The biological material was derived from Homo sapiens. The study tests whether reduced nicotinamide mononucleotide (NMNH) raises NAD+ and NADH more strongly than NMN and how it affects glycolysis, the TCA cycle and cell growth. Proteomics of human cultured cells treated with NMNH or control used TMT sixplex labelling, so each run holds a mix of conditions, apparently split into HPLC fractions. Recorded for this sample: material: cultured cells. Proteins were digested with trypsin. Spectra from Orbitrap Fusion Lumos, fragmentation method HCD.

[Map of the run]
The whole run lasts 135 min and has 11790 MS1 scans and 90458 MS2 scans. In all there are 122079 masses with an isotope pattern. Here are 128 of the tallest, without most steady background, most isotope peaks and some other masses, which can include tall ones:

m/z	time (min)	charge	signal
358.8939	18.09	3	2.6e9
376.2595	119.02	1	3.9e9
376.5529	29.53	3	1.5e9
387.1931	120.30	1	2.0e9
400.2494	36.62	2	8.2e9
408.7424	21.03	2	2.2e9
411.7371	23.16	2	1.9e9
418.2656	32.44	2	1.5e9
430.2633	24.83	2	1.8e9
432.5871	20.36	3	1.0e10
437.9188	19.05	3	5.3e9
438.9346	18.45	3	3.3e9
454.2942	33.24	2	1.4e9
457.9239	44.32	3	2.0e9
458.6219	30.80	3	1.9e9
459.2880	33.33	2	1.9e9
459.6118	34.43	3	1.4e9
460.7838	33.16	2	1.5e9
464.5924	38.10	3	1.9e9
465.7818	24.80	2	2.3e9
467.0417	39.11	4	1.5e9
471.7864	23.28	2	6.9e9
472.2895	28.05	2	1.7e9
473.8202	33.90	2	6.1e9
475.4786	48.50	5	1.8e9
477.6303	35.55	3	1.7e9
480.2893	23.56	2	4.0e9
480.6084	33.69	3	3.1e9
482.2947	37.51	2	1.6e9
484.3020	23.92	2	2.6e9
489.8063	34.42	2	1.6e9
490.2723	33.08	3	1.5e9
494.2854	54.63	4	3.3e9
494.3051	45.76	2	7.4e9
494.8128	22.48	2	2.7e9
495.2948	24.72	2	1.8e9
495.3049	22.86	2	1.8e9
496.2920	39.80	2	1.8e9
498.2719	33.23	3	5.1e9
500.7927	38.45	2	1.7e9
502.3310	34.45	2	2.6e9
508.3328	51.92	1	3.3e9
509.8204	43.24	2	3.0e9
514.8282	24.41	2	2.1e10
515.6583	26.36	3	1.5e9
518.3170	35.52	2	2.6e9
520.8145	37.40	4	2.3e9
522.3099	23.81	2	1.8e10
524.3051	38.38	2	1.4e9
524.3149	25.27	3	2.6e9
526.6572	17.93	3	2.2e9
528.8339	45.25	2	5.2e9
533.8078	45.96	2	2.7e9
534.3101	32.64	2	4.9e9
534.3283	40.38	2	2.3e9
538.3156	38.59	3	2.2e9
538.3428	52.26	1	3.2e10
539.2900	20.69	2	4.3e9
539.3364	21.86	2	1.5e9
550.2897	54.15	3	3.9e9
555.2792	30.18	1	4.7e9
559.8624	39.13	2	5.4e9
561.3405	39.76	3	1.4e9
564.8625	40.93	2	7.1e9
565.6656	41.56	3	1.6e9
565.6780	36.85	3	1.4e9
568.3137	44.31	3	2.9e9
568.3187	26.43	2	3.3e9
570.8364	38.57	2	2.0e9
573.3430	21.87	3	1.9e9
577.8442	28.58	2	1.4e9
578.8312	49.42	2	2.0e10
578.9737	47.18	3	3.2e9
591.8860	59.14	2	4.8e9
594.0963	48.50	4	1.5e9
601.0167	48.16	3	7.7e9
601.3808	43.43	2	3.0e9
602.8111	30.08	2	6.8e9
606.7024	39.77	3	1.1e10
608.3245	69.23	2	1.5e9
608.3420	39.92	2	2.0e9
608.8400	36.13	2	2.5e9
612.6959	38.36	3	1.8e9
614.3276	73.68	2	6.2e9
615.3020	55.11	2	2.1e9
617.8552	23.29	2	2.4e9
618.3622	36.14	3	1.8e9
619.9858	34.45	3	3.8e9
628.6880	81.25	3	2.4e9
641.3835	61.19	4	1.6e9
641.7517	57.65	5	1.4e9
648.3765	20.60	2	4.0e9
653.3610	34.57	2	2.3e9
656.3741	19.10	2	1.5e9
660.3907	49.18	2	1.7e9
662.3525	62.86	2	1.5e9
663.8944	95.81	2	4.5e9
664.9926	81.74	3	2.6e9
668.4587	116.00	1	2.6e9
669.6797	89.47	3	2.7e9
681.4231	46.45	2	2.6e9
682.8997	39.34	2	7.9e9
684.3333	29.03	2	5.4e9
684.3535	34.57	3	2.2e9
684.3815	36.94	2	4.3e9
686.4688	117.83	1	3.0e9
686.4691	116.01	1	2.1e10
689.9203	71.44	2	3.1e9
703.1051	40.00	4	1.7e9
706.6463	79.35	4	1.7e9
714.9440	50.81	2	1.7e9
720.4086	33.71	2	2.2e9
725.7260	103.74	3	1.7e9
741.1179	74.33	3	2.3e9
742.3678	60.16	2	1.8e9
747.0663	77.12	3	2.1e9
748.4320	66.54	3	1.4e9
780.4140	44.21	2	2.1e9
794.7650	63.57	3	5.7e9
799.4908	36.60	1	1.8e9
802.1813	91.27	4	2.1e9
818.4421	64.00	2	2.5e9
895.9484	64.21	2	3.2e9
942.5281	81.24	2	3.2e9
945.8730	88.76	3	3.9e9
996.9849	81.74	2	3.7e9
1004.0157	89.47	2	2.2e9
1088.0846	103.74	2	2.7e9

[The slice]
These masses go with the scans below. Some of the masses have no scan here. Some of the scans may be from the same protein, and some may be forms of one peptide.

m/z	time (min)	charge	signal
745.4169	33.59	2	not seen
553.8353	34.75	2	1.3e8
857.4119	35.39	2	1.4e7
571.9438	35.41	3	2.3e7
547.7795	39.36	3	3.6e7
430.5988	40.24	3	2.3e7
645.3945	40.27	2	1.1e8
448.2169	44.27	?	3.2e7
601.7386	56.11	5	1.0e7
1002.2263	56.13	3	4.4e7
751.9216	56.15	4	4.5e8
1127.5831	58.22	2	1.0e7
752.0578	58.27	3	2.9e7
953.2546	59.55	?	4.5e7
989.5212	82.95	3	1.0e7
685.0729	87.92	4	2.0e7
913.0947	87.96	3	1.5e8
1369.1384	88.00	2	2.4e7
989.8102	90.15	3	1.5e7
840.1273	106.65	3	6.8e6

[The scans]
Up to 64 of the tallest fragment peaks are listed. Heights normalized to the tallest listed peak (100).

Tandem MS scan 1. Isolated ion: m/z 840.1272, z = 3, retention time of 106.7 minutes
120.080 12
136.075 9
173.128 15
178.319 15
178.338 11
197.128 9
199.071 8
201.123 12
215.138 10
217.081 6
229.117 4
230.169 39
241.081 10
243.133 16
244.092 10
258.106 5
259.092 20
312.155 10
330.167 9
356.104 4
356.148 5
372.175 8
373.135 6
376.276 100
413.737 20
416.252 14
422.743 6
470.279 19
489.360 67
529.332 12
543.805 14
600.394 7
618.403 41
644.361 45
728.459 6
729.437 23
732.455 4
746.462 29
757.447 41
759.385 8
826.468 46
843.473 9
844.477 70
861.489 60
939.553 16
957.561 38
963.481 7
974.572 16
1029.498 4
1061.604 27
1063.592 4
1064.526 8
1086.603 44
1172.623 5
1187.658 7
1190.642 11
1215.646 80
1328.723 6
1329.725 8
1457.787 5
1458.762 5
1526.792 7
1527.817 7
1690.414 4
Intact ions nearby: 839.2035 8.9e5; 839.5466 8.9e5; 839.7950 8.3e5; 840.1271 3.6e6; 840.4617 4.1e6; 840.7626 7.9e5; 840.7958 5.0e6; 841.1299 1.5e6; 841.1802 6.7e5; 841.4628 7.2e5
First choice: (tmt)-WIDISLEEIESIDQEIK(tmt)
How sure: high
Close rivals: none in contention
Ion assignments:
  376.276 y(1)
  489.360 y(2)
  618.403 y(3)
  746.462 y(4)
  861.489 y(5)
  974.572 y(6)
  1061.604 y(7)
  1190.642 y(8)
  416.252 b(1)
  529.332 b(2)
  644.361 b(3)
  757.447 b(4)
  844.477 b(5)
  957.561 b(6)
  1086.603 b(7)
  1215.646 b(8)
  1328.723 b(9)
  600.394 y(3)-H2O
  729.437 y(4)-NH3
  843.473 y(5)-H2O
  826.468 b(5)-H2O
  939.553 b(6)-H2O
  1526.792 b(11)-H2O
  1187.658 a(8)
  173.128 internal IS-CO
  199.071 internal ES-H2O
  201.123 internal IS
  215.138 internal LE-CO
  217.081 internal ES
  229.117 internal ID
  241.081 internal EE-H2O
  243.133 internal LE
  244.092 internal DQ
  258.106 internal QE
  259.092 internal EE
  312.155 internal SLE-H2O
  330.167 internal SLE
  372.175 internal LEE
  373.135 internal DQE
  230.169 tag ion
  1329.725 b(9) 13C

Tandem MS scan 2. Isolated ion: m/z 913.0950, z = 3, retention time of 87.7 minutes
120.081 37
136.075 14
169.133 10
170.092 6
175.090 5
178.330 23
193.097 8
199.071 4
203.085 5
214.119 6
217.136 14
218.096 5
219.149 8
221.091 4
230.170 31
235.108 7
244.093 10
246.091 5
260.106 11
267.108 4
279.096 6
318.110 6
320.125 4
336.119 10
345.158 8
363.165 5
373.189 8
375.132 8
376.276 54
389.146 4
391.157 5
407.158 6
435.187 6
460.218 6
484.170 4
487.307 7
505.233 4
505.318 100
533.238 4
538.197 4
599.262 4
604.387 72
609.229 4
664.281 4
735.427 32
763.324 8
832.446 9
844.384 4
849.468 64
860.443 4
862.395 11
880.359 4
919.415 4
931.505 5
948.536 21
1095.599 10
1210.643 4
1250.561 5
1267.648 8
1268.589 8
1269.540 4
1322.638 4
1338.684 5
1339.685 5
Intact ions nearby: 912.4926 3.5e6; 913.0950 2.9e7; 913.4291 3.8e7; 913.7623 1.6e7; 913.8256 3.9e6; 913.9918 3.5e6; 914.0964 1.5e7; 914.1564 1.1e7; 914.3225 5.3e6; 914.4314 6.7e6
First choice: IMQSSSEVGYDAMAGDFVNMVEK(tmt)
How sure: high
Close rivals: none in contention
Ion assignments:
  376.276 y(1)
  505.318 y(2)
  604.387 y(3)
  735.427 y(4)
  849.468 y(5)
  948.536 y(6)
  1095.599 y(7)
  1210.643 y(8)
  1267.648 y(9)
  1338.684 y(10)
  373.189 b(3)
  460.218 b(4)
  763.324 b(7)
  862.395 b(8)
  919.415 b(9)
  487.307 y(2)-H2O
  832.446 y(5)-NH3
  931.505 y(6)-NH3
  844.384 b(8)-H2O
  217.136 a(2)
  175.090 internal AM-CO
  193.097 internal GY-CO
  203.085 internal AM
  214.119 internal VN
  218.096 internal NM-CO
  221.091 internal GY
  244.093 internal AGD
  246.091 internal NM
  260.106 internal MQ
  279.096 internal YD
  318.110 internal DAM
  320.125 internal GDF
  336.119 internal GYD
  345.158 internal VNM
  375.132 internal MAGD
  389.146 internal DAMA
  407.158 internal GYDA
  435.187 internal VGYD
  120.081 imm(F)
  136.075 imm(Y)
  230.170 tag ion
  1339.685 y(10) 13C

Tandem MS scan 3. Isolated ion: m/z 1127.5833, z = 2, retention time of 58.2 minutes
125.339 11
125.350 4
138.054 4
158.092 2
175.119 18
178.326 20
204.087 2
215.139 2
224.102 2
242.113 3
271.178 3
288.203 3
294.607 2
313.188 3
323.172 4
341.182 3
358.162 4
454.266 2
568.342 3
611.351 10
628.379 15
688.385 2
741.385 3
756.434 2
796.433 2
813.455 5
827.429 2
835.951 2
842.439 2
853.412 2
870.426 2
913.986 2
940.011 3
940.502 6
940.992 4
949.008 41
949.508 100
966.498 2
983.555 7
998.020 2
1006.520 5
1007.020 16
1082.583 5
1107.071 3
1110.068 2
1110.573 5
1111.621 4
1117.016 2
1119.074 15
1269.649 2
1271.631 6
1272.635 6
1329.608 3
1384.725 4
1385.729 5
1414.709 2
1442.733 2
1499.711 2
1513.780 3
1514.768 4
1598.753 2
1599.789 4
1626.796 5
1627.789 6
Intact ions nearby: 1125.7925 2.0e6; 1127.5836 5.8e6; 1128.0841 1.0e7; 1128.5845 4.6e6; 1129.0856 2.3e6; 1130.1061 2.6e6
First choice: LEDAGVRELC(cam)QGLGQPGSVLR
How sure: high
Close rivals: none in contention
Ion assignments:
  175.119 y(1)
  288.203 y(2)
  628.379 y(6)
  756.434 y(7)
  813.455 y(8)
  983.555 y(10)
  1111.621 y(11)
  1271.631 y(12)
  1384.725 y(13)
  1513.780 y(14)
  949.008 y(18)++
  1006.520 y(19)++
  358.162 b(3)
  741.385 b(7)
  870.426 b(8)
  1626.796 b(15)
  158.092 y(1)-NH3
  271.178 y(2)-NH3
  611.351 y(6)-NH3
  796.433 y(8)-NH3
  940.011 y(18)-H2O++
  940.502 y(18)-NH3++
  998.020 y(19)-NH3++
  853.412 b(8)-NH3
  966.498 b(9)-NH3
  215.139 a(2)
  842.439 a(8)
  1119.074 prec-NH3++
  224.102 internal PGS-H2O
  242.113 internal PGS
  341.182 internal PGSV
  454.266 internal PGSVL
  1272.635 y(12) 13C
  1385.729 y(13) 13C
  1627.789 b(15) 13C

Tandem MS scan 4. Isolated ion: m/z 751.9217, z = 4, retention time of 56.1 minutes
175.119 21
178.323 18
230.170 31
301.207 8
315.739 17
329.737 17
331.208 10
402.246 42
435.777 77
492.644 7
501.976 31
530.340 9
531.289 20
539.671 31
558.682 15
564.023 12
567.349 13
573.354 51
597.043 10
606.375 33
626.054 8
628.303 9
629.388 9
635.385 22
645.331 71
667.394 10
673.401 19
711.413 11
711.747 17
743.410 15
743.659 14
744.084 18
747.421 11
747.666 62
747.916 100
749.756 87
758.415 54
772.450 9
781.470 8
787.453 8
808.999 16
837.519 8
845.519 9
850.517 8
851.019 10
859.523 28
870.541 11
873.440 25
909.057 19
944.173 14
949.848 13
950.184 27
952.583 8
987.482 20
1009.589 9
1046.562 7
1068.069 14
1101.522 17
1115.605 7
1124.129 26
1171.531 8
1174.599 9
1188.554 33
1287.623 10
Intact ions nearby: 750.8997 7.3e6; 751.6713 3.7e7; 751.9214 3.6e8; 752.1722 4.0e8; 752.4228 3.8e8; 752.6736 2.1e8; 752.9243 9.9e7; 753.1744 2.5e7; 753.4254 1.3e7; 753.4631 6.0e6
First choice: (tmt)-AK(tmt)PDFK(tmt)ELTVSNNDINEAGVR
How sure: high
Close rivals: none in contention
Ion assignments:
  175.119 y(1)
  331.208 y(3)
  402.246 y(4)
  531.289 y(5)
  645.331 y(6)
  758.415 y(7)
  873.440 y(8)
  987.482 y(9)
  1101.522 y(10)
  1188.554 y(11)
  1287.623 y(12)
  1068.069 y(17)++
  301.207 b(1)
  329.737 b(2)++
  870.541 b(4)
  435.777 b(4)++
  501.976 b(7)+++
  808.999 b(8)++
  539.671 b(8)+++
  859.523 b(9)++
  573.354 b(9)+++
  909.057 b(10)++
  606.375 b(10)+++
  952.583 b(11)++
  635.385 b(11)+++
  1009.589 b(12)++
  673.401 b(12)+++
  711.413 b(13)+++
  1124.129 b(14)++
  749.756 b(14)+++
  787.453 b(15)+++
  628.303 y(6)-NH3
  1171.531 y(11)-NH3
  850.517 b(9)-H2O++
  851.019 b(9)-NH3++
  1115.605 b(14)-NH3++
  747.421 prec-H2O++++
  747.666 prec-NH3++++
  230.170 tag ion
  711.747 b(13)+++ 13C
  747.916 prec-NH3++++ 13C

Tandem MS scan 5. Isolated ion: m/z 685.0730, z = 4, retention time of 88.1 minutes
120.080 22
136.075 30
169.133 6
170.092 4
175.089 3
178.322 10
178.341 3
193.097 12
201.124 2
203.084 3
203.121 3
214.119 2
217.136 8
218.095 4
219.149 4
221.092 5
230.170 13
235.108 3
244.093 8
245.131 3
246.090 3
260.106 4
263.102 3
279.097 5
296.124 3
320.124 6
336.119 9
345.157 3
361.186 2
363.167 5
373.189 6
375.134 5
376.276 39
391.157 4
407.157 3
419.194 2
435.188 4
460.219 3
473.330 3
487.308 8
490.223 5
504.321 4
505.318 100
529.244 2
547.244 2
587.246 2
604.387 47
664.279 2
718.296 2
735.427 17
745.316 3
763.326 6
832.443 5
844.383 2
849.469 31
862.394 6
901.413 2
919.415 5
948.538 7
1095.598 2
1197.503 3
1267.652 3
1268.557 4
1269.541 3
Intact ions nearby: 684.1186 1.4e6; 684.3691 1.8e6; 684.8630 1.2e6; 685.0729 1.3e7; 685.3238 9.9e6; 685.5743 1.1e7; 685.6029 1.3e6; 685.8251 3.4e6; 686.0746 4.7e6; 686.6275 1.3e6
The same neutral mass as scan 2, at another charge and at about the same time. Shared peaks include that scan's y(1), y(2), y(3), y(4), y(5), y(6), y(7) and y(9).
First choice: IMQSSSEVGYDAMAGDFVNMVEK(tmt)
How sure: high
Close rivals: none in contention
Ion assignments:
  376.276 y(1)
  505.318 y(2)
  604.387 y(3)
  735.427 y(4)
  849.469 y(5)
  948.538 y(6)
  1095.598 y(7)
  1267.652 y(9)
  245.131 b(2)
  373.189 b(3)
  460.219 b(4)
  547.244 b(5)
  763.326 b(7)
  862.394 b(8)
  919.415 b(9)
  1197.503 b(11)
  1268.557 b(12)
  487.308 y(2)-H2O
  832.443 y(5)-NH3
  529.244 b(5)-H2O
  745.316 b(7)-H2O
  844.383 b(8)-H2O
  901.413 b(9)-H2O
  217.136 a(2)
  175.089 internal AM-CO
  193.097 internal GY-CO
  203.084 internal AM
  214.119 internal VN
  218.095 internal NM-CO
  221.092 internal GY
  235.108 internal DF-CO
  244.093 internal AGD
  246.090 internal NM
  260.106 internal MQ
  263.102 internal DF
  279.097 internal YD
  320.124 internal GDF
  336.119 internal GYD
  345.157 internal VNM
  361.186 internal FVN
  375.134 internal MAGD
  407.157 internal GYDA
  419.194 internal GDFV
  435.188 internal VGYD
  120.080 imm(F)
  136.075 imm(Y)
  230.170 tag ion

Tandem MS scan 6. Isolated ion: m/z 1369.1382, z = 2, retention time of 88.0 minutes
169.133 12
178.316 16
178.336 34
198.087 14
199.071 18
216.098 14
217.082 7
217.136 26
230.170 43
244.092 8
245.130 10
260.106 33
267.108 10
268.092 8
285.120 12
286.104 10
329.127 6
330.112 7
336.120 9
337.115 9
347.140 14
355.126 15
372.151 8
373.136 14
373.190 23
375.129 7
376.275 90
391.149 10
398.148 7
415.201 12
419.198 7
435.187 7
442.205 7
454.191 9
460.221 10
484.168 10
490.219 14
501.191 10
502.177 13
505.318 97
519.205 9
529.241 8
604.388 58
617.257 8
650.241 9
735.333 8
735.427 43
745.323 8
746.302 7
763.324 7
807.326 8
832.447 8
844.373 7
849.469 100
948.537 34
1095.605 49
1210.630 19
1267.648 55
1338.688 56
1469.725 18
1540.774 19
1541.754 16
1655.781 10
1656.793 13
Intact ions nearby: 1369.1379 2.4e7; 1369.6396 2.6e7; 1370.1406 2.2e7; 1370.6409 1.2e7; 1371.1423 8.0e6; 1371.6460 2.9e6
Same neutral mass as scan 5, in a different charge state and at about the same time. The peaks in common include that scan's y(1), y(2), y(3), y(4), y(5), y(6), y(7) and y(9).
First choice: IMQSSSEVGYDAMAGDFVNMVEK(tmt)
How sure: high
Close rivals: none in contention
Ion assignments:
  376.275 y(1)
  505.318 y(2)
  604.388 y(3)
  735.427 y(4)
  849.469 y(5)
  948.537 y(6)
  1095.605 y(7)
  1210.630 y(8)
  1267.648 y(9)
  1338.688 y(10)
  1469.725 y(11)
  1540.774 y(12)
  1655.781 y(13)
  245.130 b(2)
  373.190 b(3)
  460.221 b(4)
  763.324 b(7)
  832.447 y(5)-NH3
  442.205 b(4)-H2O
  529.241 b(5)-H2O
  617.257 b(6)-NH3
  745.323 b(7)-H2O
  746.302 b(7)-NH3
  844.373 b(8)-H2O
  217.136 a(2)
  735.333 a(7)
  198.087 internal QS-H2O
  199.071 internal SE-H2O
  216.098 internal QS
  217.082 internal SE
  244.092 internal AGD
  260.106 internal MQ
  329.127 internal MQS-H2O
  336.120 internal GYD
  347.140 internal MQS
  375.129 internal MAGD
  435.187 internal VGYD
  230.170 tag ion
  1656.793 y(13) 13C

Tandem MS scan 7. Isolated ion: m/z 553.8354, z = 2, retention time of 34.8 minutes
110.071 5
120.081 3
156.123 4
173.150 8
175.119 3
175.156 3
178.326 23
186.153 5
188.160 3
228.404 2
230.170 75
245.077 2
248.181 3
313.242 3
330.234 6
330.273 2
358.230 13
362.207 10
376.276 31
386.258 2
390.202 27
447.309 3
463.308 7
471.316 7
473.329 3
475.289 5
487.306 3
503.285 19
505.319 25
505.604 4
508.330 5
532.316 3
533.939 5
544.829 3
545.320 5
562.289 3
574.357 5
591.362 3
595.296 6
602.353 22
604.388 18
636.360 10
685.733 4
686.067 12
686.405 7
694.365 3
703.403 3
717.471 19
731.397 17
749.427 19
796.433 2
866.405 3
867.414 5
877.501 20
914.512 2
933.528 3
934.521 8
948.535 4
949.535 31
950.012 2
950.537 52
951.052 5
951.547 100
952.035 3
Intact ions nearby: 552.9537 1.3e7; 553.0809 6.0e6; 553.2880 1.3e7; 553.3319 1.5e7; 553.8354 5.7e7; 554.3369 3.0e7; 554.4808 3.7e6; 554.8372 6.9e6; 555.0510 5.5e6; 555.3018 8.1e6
First choice: no peptide assigned

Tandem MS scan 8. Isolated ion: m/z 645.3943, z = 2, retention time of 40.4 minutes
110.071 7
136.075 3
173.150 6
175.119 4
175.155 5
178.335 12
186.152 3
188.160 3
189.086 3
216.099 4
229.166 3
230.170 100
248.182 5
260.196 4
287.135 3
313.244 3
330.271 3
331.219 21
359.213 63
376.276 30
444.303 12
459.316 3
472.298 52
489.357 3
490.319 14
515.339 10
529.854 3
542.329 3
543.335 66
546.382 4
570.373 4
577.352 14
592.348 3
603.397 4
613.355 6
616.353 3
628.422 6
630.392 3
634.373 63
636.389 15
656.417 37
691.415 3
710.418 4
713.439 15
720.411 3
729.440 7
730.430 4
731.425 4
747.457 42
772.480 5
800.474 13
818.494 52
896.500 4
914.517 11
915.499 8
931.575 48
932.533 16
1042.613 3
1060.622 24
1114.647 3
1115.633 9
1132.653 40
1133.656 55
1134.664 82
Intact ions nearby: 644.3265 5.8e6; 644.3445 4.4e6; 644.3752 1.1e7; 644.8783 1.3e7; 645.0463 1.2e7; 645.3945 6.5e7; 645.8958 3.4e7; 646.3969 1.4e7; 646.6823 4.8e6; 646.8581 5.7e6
First choice: (tmt)-ELALGSNK(tmt)
How sure: high
Close rivals: none in contention
Ion assignments:
  376.276 y(1)
  490.319 y(2)
  577.352 y(3)
  634.373 y(4)
  747.457 y(5)
  818.494 y(6)
  931.575 y(7)
  359.213 b(1)
  472.298 b(2)
  543.335 b(3)
  656.417 b(4)
  713.439 b(5)
  800.474 b(6)
  914.517 b(7)
  729.440 y(5)-H2O
  730.430 y(5)-NH3
  896.500 b(7)-H2O
  331.219 a(1)
  444.303 a(2)
  515.339 a(3)
  628.422 a(4)
  772.480 a(6)
  636.389 prec-H2O++
  230.170 tag ion

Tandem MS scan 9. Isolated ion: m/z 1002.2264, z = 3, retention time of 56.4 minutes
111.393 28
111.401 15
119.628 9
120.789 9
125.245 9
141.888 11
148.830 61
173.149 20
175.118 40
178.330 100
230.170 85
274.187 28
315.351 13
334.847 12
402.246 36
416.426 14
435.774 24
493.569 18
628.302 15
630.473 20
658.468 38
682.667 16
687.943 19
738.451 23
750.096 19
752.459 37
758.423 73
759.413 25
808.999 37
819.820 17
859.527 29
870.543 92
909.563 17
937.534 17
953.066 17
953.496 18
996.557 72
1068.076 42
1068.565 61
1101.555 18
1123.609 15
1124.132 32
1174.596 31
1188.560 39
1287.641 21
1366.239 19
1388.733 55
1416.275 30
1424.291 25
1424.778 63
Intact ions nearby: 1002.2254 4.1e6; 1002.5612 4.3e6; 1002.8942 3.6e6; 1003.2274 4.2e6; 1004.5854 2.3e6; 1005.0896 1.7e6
Same neutral mass as scan 4, in a different charge state and at about the same time. Shared peaks include scan 4's b(9)++, b(14)++, y(1), y(4), y(7), y(11), y(12) and y(17)++.
First choice: (tmt)-AK(tmt)PDFK(tmt)ELTVSNNDINEAGVR
How sure: high
Close rivals: none in contention
Ion assignments:
  175.118 y(1)
  274.187 y(2)
  402.246 y(4)
  758.423 y(7)
  1188.560 y(11)
  1287.641 y(12)
  1068.076 y(17)++
  658.468 b(2)
  870.543 b(4)
  435.774 b(4)++
  687.943 b(6)++
  752.459 b(7)++
  808.999 b(8)++
  859.527 b(9)++
  1124.132 b(14)++
  1366.239 b(19)++
  628.302 y(6)-NH3
  630.473 a(2)
  996.557 prec-NH3+++
  230.170 tag ion

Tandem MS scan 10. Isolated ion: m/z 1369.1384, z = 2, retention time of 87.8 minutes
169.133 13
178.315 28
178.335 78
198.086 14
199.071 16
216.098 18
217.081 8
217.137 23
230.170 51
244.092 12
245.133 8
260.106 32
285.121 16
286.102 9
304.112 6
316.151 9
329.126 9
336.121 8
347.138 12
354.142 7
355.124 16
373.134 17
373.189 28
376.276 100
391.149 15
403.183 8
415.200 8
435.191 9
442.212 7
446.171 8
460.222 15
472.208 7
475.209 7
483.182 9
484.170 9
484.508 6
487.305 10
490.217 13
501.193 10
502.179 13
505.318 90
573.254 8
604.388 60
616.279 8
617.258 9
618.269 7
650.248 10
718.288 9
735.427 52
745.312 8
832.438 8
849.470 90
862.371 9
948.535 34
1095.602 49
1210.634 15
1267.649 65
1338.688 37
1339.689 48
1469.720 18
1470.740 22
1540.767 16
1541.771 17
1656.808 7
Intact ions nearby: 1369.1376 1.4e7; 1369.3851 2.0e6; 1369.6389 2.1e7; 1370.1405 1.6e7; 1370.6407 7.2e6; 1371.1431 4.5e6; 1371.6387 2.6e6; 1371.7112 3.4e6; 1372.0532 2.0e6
The same precursor as scan 6 and at about the same time. Recurring here: scan 6's y(5), y(6), y(7), y(8), y(9), y(10), y(11) and y(12).
First choice: IMQSSSEVGYDAMAGDFVNMVEK(tmt)
How sure: high
Close rivals: none in contention
Ion assignments:
  376.276 y(1)
  505.318 y(2)
  604.388 y(3)
  735.427 y(4)
  849.470 y(5)
  948.535 y(6)
  1095.602 y(7)
  1210.634 y(8)
  1267.649 y(9)
  1338.688 y(10)
  1469.720 y(11)
  1540.767 y(12)
  245.133 b(2)
  373.189 b(3)
  460.222 b(4)
  487.305 y(2)-H2O
  832.438 y(5)-NH3
  442.212 b(4)-H2O
  616.279 b(6)-H2O
  617.258 b(6)-NH3
  745.312 b(7)-H2O
  217.137 a(2)
  198.086 internal QS-H2O
  199.071 internal SE-H2O
  216.098 internal QS
  217.081 internal SE
  244.092 internal AGD
  260.106 internal MQ
  286.102 internal SSE-H2O
  304.112 internal SSE
  316.151 internal SEV
  329.126 internal MQS-H2O
  336.121 internal GYD
  347.138 internal MQS
  391.149 internal SSSE
  403.183 internal SSEV
  230.170 tag ion
  1339.689 y(10) 13C
  1541.771 y(12) 13C

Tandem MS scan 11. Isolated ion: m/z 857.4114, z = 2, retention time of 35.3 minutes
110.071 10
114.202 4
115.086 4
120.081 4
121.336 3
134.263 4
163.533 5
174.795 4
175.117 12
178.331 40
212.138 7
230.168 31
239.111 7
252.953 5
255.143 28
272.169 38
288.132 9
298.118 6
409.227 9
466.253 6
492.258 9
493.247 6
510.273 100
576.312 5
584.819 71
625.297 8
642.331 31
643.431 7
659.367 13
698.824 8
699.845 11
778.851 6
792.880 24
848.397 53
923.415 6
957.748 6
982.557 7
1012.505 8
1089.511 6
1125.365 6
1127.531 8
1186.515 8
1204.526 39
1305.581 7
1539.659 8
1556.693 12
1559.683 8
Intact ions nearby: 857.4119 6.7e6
First choice: EWDDWK(tmt)DTHPR
How sure: high
Close rivals: none in contention
Ion assignments:
  175.117 y(1)
  272.169 y(2)
  409.227 y(3)
  510.273 y(4)
  625.297 y(5)
  982.557 y(6)
  584.819 y(7)++
  642.331 y(8)++
  699.845 y(9)++
  792.880 y(10)++
  1089.511 b(6)
  1204.526 b(7)
  1305.581 b(8)
  255.143 y(2)-NH3
  492.258 y(4)-H2O
  493.247 y(4)-NH3
  298.118 b(2)-H2O
  1186.515 b(7)-H2O
  288.132 a(2)
  848.397 prec-H2O++
  239.111 internal TH
  659.367 internal DWK(tmt)
  110.071 imm(H)
  230.168 tag ion

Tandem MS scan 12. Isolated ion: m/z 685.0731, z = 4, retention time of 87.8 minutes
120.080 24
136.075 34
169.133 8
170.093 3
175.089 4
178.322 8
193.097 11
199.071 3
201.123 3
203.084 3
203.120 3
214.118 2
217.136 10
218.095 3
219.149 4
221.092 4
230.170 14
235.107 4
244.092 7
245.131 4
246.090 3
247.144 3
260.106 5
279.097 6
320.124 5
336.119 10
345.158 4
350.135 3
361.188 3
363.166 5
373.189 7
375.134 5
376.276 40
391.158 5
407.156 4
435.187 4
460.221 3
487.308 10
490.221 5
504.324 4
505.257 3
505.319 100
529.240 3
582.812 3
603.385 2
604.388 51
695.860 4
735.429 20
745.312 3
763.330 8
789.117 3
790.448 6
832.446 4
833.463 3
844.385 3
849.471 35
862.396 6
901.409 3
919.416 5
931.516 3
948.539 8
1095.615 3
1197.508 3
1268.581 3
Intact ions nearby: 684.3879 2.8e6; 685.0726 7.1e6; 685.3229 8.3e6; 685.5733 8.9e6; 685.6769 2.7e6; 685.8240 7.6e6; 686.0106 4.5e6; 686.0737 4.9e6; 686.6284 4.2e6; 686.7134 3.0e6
The same neutral mass as scan 2, in a different charge state and at about the same time. Recurring here: scan 2's b(9), y(1), y(2), y(3), y(4), y(5), y(6) and y(7).
First choice: IMQSSSEVGYDAMAGDFVNMVEK(tmt)
How sure: high
Close rivals: none in contention
Ion assignments:
  376.276 y(1)
  505.319 y(2)
  604.388 y(3)
  735.429 y(4)
  849.471 y(5)
  948.539 y(6)
  1095.615 y(7)
  245.131 b(2)
  373.189 b(3)
  460.221 b(4)
  763.330 b(7)
  862.396 b(8)
  919.416 b(9)
  1197.508 b(11)
  487.308 y(2)-H2O
  832.446 y(5)-NH3
  931.516 y(6)-NH3
  529.240 b(5)-H2O
  745.312 b(7)-H2O
  844.385 b(8)-H2O
  901.409 b(9)-H2O
  217.136 a(2)
  175.089 internal AM-CO
  193.097 internal GY-CO
  203.084 internal AM
  214.118 internal VN
  218.095 internal NM-CO
  219.149 internal FV-CO
  221.092 internal GY
  244.092 internal AGD
  246.090 internal NM
  247.144 internal FV
  260.106 internal MQ
  279.097 internal YD
  320.124 internal GDF
  336.119 internal GYD
  345.158 internal VNM
  350.135 internal YDA
  361.188 internal FVN
  375.134 internal MAGD
  407.156 internal GYDA
  435.187 internal VGYD
  120.080 imm(F)
  136.075 imm(Y)
  230.170 tag ion

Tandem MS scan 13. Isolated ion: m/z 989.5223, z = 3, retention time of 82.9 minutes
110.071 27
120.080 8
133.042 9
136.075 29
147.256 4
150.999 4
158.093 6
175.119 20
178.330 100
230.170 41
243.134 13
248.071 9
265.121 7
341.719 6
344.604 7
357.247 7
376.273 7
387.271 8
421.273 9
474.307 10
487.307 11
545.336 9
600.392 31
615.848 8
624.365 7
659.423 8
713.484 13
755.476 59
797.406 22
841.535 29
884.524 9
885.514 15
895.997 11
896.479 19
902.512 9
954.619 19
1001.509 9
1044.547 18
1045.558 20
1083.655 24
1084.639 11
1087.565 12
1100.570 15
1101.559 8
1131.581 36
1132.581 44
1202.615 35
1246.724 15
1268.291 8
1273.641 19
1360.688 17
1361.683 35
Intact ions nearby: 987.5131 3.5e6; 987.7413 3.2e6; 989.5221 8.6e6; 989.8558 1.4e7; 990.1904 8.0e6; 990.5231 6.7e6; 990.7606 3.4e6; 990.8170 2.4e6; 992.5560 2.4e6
First choice: LEK(tmt)LQLEYC(cam)SLSAASC(cam)EPLASVLR
How sure: high
Close rivals: none in contention
Ion assignments:
  175.119 y(1)
  387.271 y(3)
  474.307 y(4)
  545.336 y(5)
  755.476 y(7)
  884.524 y(8)
  1044.547 y(9)
  1131.581 y(10)
  1202.615 y(11)
  1273.641 y(12)
  1360.688 y(13)
  243.134 b(2)
  600.392 b(3)
  713.484 b(4)
  357.247 b(4)++
  841.535 b(5)
  421.273 b(5)++
  954.619 b(6)
  1083.655 b(7)
  1246.724 b(8)
  158.093 y(1)-NH3
  248.071 internal C(cam)S
  487.307 internal EK(tmt)
  133.042 imm(C(cam))
  136.075 imm(Y)
  230.170 tag ion
  1045.558 y(9) 13C
  1132.581 y(10) 13C

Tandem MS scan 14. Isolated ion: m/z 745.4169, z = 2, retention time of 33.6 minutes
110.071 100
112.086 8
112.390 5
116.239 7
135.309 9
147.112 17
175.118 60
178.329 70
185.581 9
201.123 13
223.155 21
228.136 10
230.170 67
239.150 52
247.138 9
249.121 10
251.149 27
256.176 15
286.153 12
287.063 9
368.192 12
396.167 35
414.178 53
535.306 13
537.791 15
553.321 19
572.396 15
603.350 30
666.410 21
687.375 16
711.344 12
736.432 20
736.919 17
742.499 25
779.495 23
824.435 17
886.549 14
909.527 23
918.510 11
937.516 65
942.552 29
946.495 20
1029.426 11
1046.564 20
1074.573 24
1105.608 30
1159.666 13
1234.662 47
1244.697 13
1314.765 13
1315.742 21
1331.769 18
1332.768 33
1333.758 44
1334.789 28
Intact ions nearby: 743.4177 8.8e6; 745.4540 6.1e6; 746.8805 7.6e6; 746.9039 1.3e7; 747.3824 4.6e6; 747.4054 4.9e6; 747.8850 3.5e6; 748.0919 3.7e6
First choice: VREYYLLHLQR
How sure: high
Close rivals: none in contention
Ion assignments:
  175.118 y(1)
  553.321 y(4)
  666.410 y(5)
  779.495 y(6)
  942.552 y(7)
  1105.608 y(8)
  1234.662 y(9)
  256.176 b(2)
  711.344 b(5)
  824.435 b(6)
  937.516 b(7)
  1074.573 b(8)
  537.791 b(8)++
  1315.742 b(10)
  286.153 y(2)-NH3
  687.375 y(10)-NH3++
  239.150 b(2)-NH3
  368.192 b(3)-NH3
  736.919 prec-NH3++
  223.155 internal LH-CO
  251.149 internal LH
  110.071 imm(H)
  112.086 imm(R-NH3)

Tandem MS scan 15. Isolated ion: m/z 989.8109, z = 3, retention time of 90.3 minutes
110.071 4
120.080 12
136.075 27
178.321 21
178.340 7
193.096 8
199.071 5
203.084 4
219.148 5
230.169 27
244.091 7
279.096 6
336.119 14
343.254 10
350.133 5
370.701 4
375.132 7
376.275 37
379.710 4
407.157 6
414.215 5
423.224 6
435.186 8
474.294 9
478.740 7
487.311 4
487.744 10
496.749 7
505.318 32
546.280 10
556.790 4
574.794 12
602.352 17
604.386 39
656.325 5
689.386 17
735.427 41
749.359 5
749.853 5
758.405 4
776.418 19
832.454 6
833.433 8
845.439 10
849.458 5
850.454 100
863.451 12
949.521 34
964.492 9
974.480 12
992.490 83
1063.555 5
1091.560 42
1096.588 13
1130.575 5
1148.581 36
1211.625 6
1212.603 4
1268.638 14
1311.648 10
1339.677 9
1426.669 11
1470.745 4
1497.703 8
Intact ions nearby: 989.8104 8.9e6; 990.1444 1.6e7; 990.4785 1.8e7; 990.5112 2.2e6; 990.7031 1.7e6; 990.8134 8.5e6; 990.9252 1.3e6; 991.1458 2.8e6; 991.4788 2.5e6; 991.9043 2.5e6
Compared with scan 12, the neutral mass is about 230.15 Da heavier. The peaks in common include scan 12's y(1), y(2), y(3) and y(4).
First choice: (tmt)-IMQSSSEVGYDAMAGDFVN(deam)MVEK(tmt)
How sure: high
Close rivals: none in contention
Ion assignments:
  376.275 y(1)
  505.318 y(2)
  604.386 y(3)
  735.427 y(4)
  850.454 y(5)
  949.521 y(6)
  1096.588 y(7)
  1211.625 y(8)
  1268.638 y(9)
  1339.677 y(10)
  343.254 b(1)
  474.294 b(2)
  602.352 b(3)
  689.386 b(4)
  776.418 b(5)
  863.451 b(6)
  992.490 b(7)
  1091.560 b(8)
  1148.581 b(9)
  1311.648 b(10)
  1426.669 b(11)
  1497.703 b(12)
  487.311 y(2)-H2O
  833.433 y(5)-NH3
  758.405 b(5)-H2O
  845.439 b(6)-H2O
  974.480 b(7)-H2O
  1130.575 b(9)-H2O
  964.492 a(7)
  203.084 internal AM
  244.091 internal AGD
  279.096 internal YD
  336.119 internal GYD
  350.133 internal YDA
  375.132 internal MAGD
  407.157 internal GYDA
  435.186 internal VGYD
  120.080 imm(F)
  136.075 imm(Y)
  230.169 tag ion

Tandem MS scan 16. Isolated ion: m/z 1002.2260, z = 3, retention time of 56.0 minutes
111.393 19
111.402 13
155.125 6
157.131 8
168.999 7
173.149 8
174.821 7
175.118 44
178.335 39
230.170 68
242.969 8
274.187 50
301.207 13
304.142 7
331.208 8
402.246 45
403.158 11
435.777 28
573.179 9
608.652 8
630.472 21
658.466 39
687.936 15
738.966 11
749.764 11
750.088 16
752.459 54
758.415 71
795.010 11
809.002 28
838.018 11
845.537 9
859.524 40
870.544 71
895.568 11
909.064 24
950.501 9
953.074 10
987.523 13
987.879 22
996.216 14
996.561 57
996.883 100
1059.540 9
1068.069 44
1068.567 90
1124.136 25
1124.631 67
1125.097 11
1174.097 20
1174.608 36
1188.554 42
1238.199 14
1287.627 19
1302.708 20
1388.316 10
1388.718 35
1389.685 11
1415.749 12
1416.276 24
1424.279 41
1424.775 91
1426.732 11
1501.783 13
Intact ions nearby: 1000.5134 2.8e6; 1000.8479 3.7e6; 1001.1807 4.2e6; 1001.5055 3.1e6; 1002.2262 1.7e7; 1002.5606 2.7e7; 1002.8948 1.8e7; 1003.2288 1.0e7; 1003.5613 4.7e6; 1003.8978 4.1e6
Same precursor as scan 9 and at about the same time. The peaks in common include that scan's b(14)++, y(1), y(2), y(4), y(7), y(11), y(12) and y(17)++.
First choice: (tmt)-AK(tmt)PDFK(tmt)ELTVSNNDINEAGVR
How sure: high
Close rivals: none in contention
Ion assignments:
  175.118 y(1)
  274.187 y(2)
  331.208 y(3)
  402.246 y(4)
  758.415 y(7)
  1188.554 y(11)
  1287.627 y(12)
  1068.069 y(17)++
  1174.097 y(19)++
  301.207 b(1)
  658.466 b(2)
  870.544 b(4)
  435.777 b(4)++
  687.936 b(6)++
  752.459 b(7)++
  809.002 b(8)++
  859.524 b(9)++
  909.064 b(10)++
  1124.136 b(14)++
  630.472 a(2)
  996.216 prec-H2O+++
  996.561 prec-NH3+++
  230.170 tag ion
  1068.567 y(17)++ 13C
  1174.608 y(19)++ 13C

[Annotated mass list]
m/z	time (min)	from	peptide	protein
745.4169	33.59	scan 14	VREYYLLHLQR	IGBP1 (or a close relative)
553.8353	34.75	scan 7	not assigned	-
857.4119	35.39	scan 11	EWDDWK(tmt)DTHPR	IGBP1 (or a close relative)
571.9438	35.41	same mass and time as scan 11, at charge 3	EWDDWK(tmt)DTHPR	IGBP1 (or a close relative)
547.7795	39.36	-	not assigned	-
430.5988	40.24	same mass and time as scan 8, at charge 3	(tmt)-ELALGSNK(tmt)	RNH1
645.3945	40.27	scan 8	(tmt)-ELALGSNK(tmt)	RNH1
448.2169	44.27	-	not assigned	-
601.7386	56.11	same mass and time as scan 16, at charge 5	(tmt)-AK(tmt)PDFK(tmt)ELTVSNNDINEAGVR	RNH1
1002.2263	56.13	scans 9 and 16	(tmt)-AK(tmt)PDFK(tmt)ELTVSNNDINEAGVR	RNH1
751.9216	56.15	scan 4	(tmt)-AK(tmt)PDFK(tmt)ELTVSNNDINEAGVR	RNH1
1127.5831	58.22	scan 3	LEDAGVRELC(cam)QGLGQPGSVLR	RNH1
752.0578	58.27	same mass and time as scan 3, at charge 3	LEDAGVRELC(cam)QGLGQPGSVLR	RNH1
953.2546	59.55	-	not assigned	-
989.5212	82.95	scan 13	LEK(tmt)LQLEYC(cam)SLSAASC(cam)EPLASVLR	RNH1
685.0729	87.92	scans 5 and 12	IMQSSSEVGYDAMAGDFVNMVEK(tmt)	HSPD1
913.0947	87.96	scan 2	IMQSSSEVGYDAMAGDFVNMVEK(tmt)	HSPD1
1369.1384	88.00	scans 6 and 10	IMQSSSEVGYDAMAGDFVNMVEK(tmt)	HSPD1
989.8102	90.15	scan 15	(tmt)-IMQSSSEVGYDAMAGDFVN(deam)MVEK(tmt)	HSPD1
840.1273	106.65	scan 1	(tmt)-WIDISLEEIESIDQEIK(tmt)	IGBP1 (or a close relative)

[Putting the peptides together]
- Scans 1, 11 and 14: 3 peptides of Immunoglobulin-binding protein 1 (IGBP1, P78318). These scans cover residues 189-216 and 320-330 of its 339 residues. Each could also come from a close relative.
- Scans 3, 4, 8, 9, 13 and 16: 4 peptides of Ribonuclease inhibitor (RNH1, P13489). These scans cover residues 144-188, 231-238 and 353-373 of its 461 residues.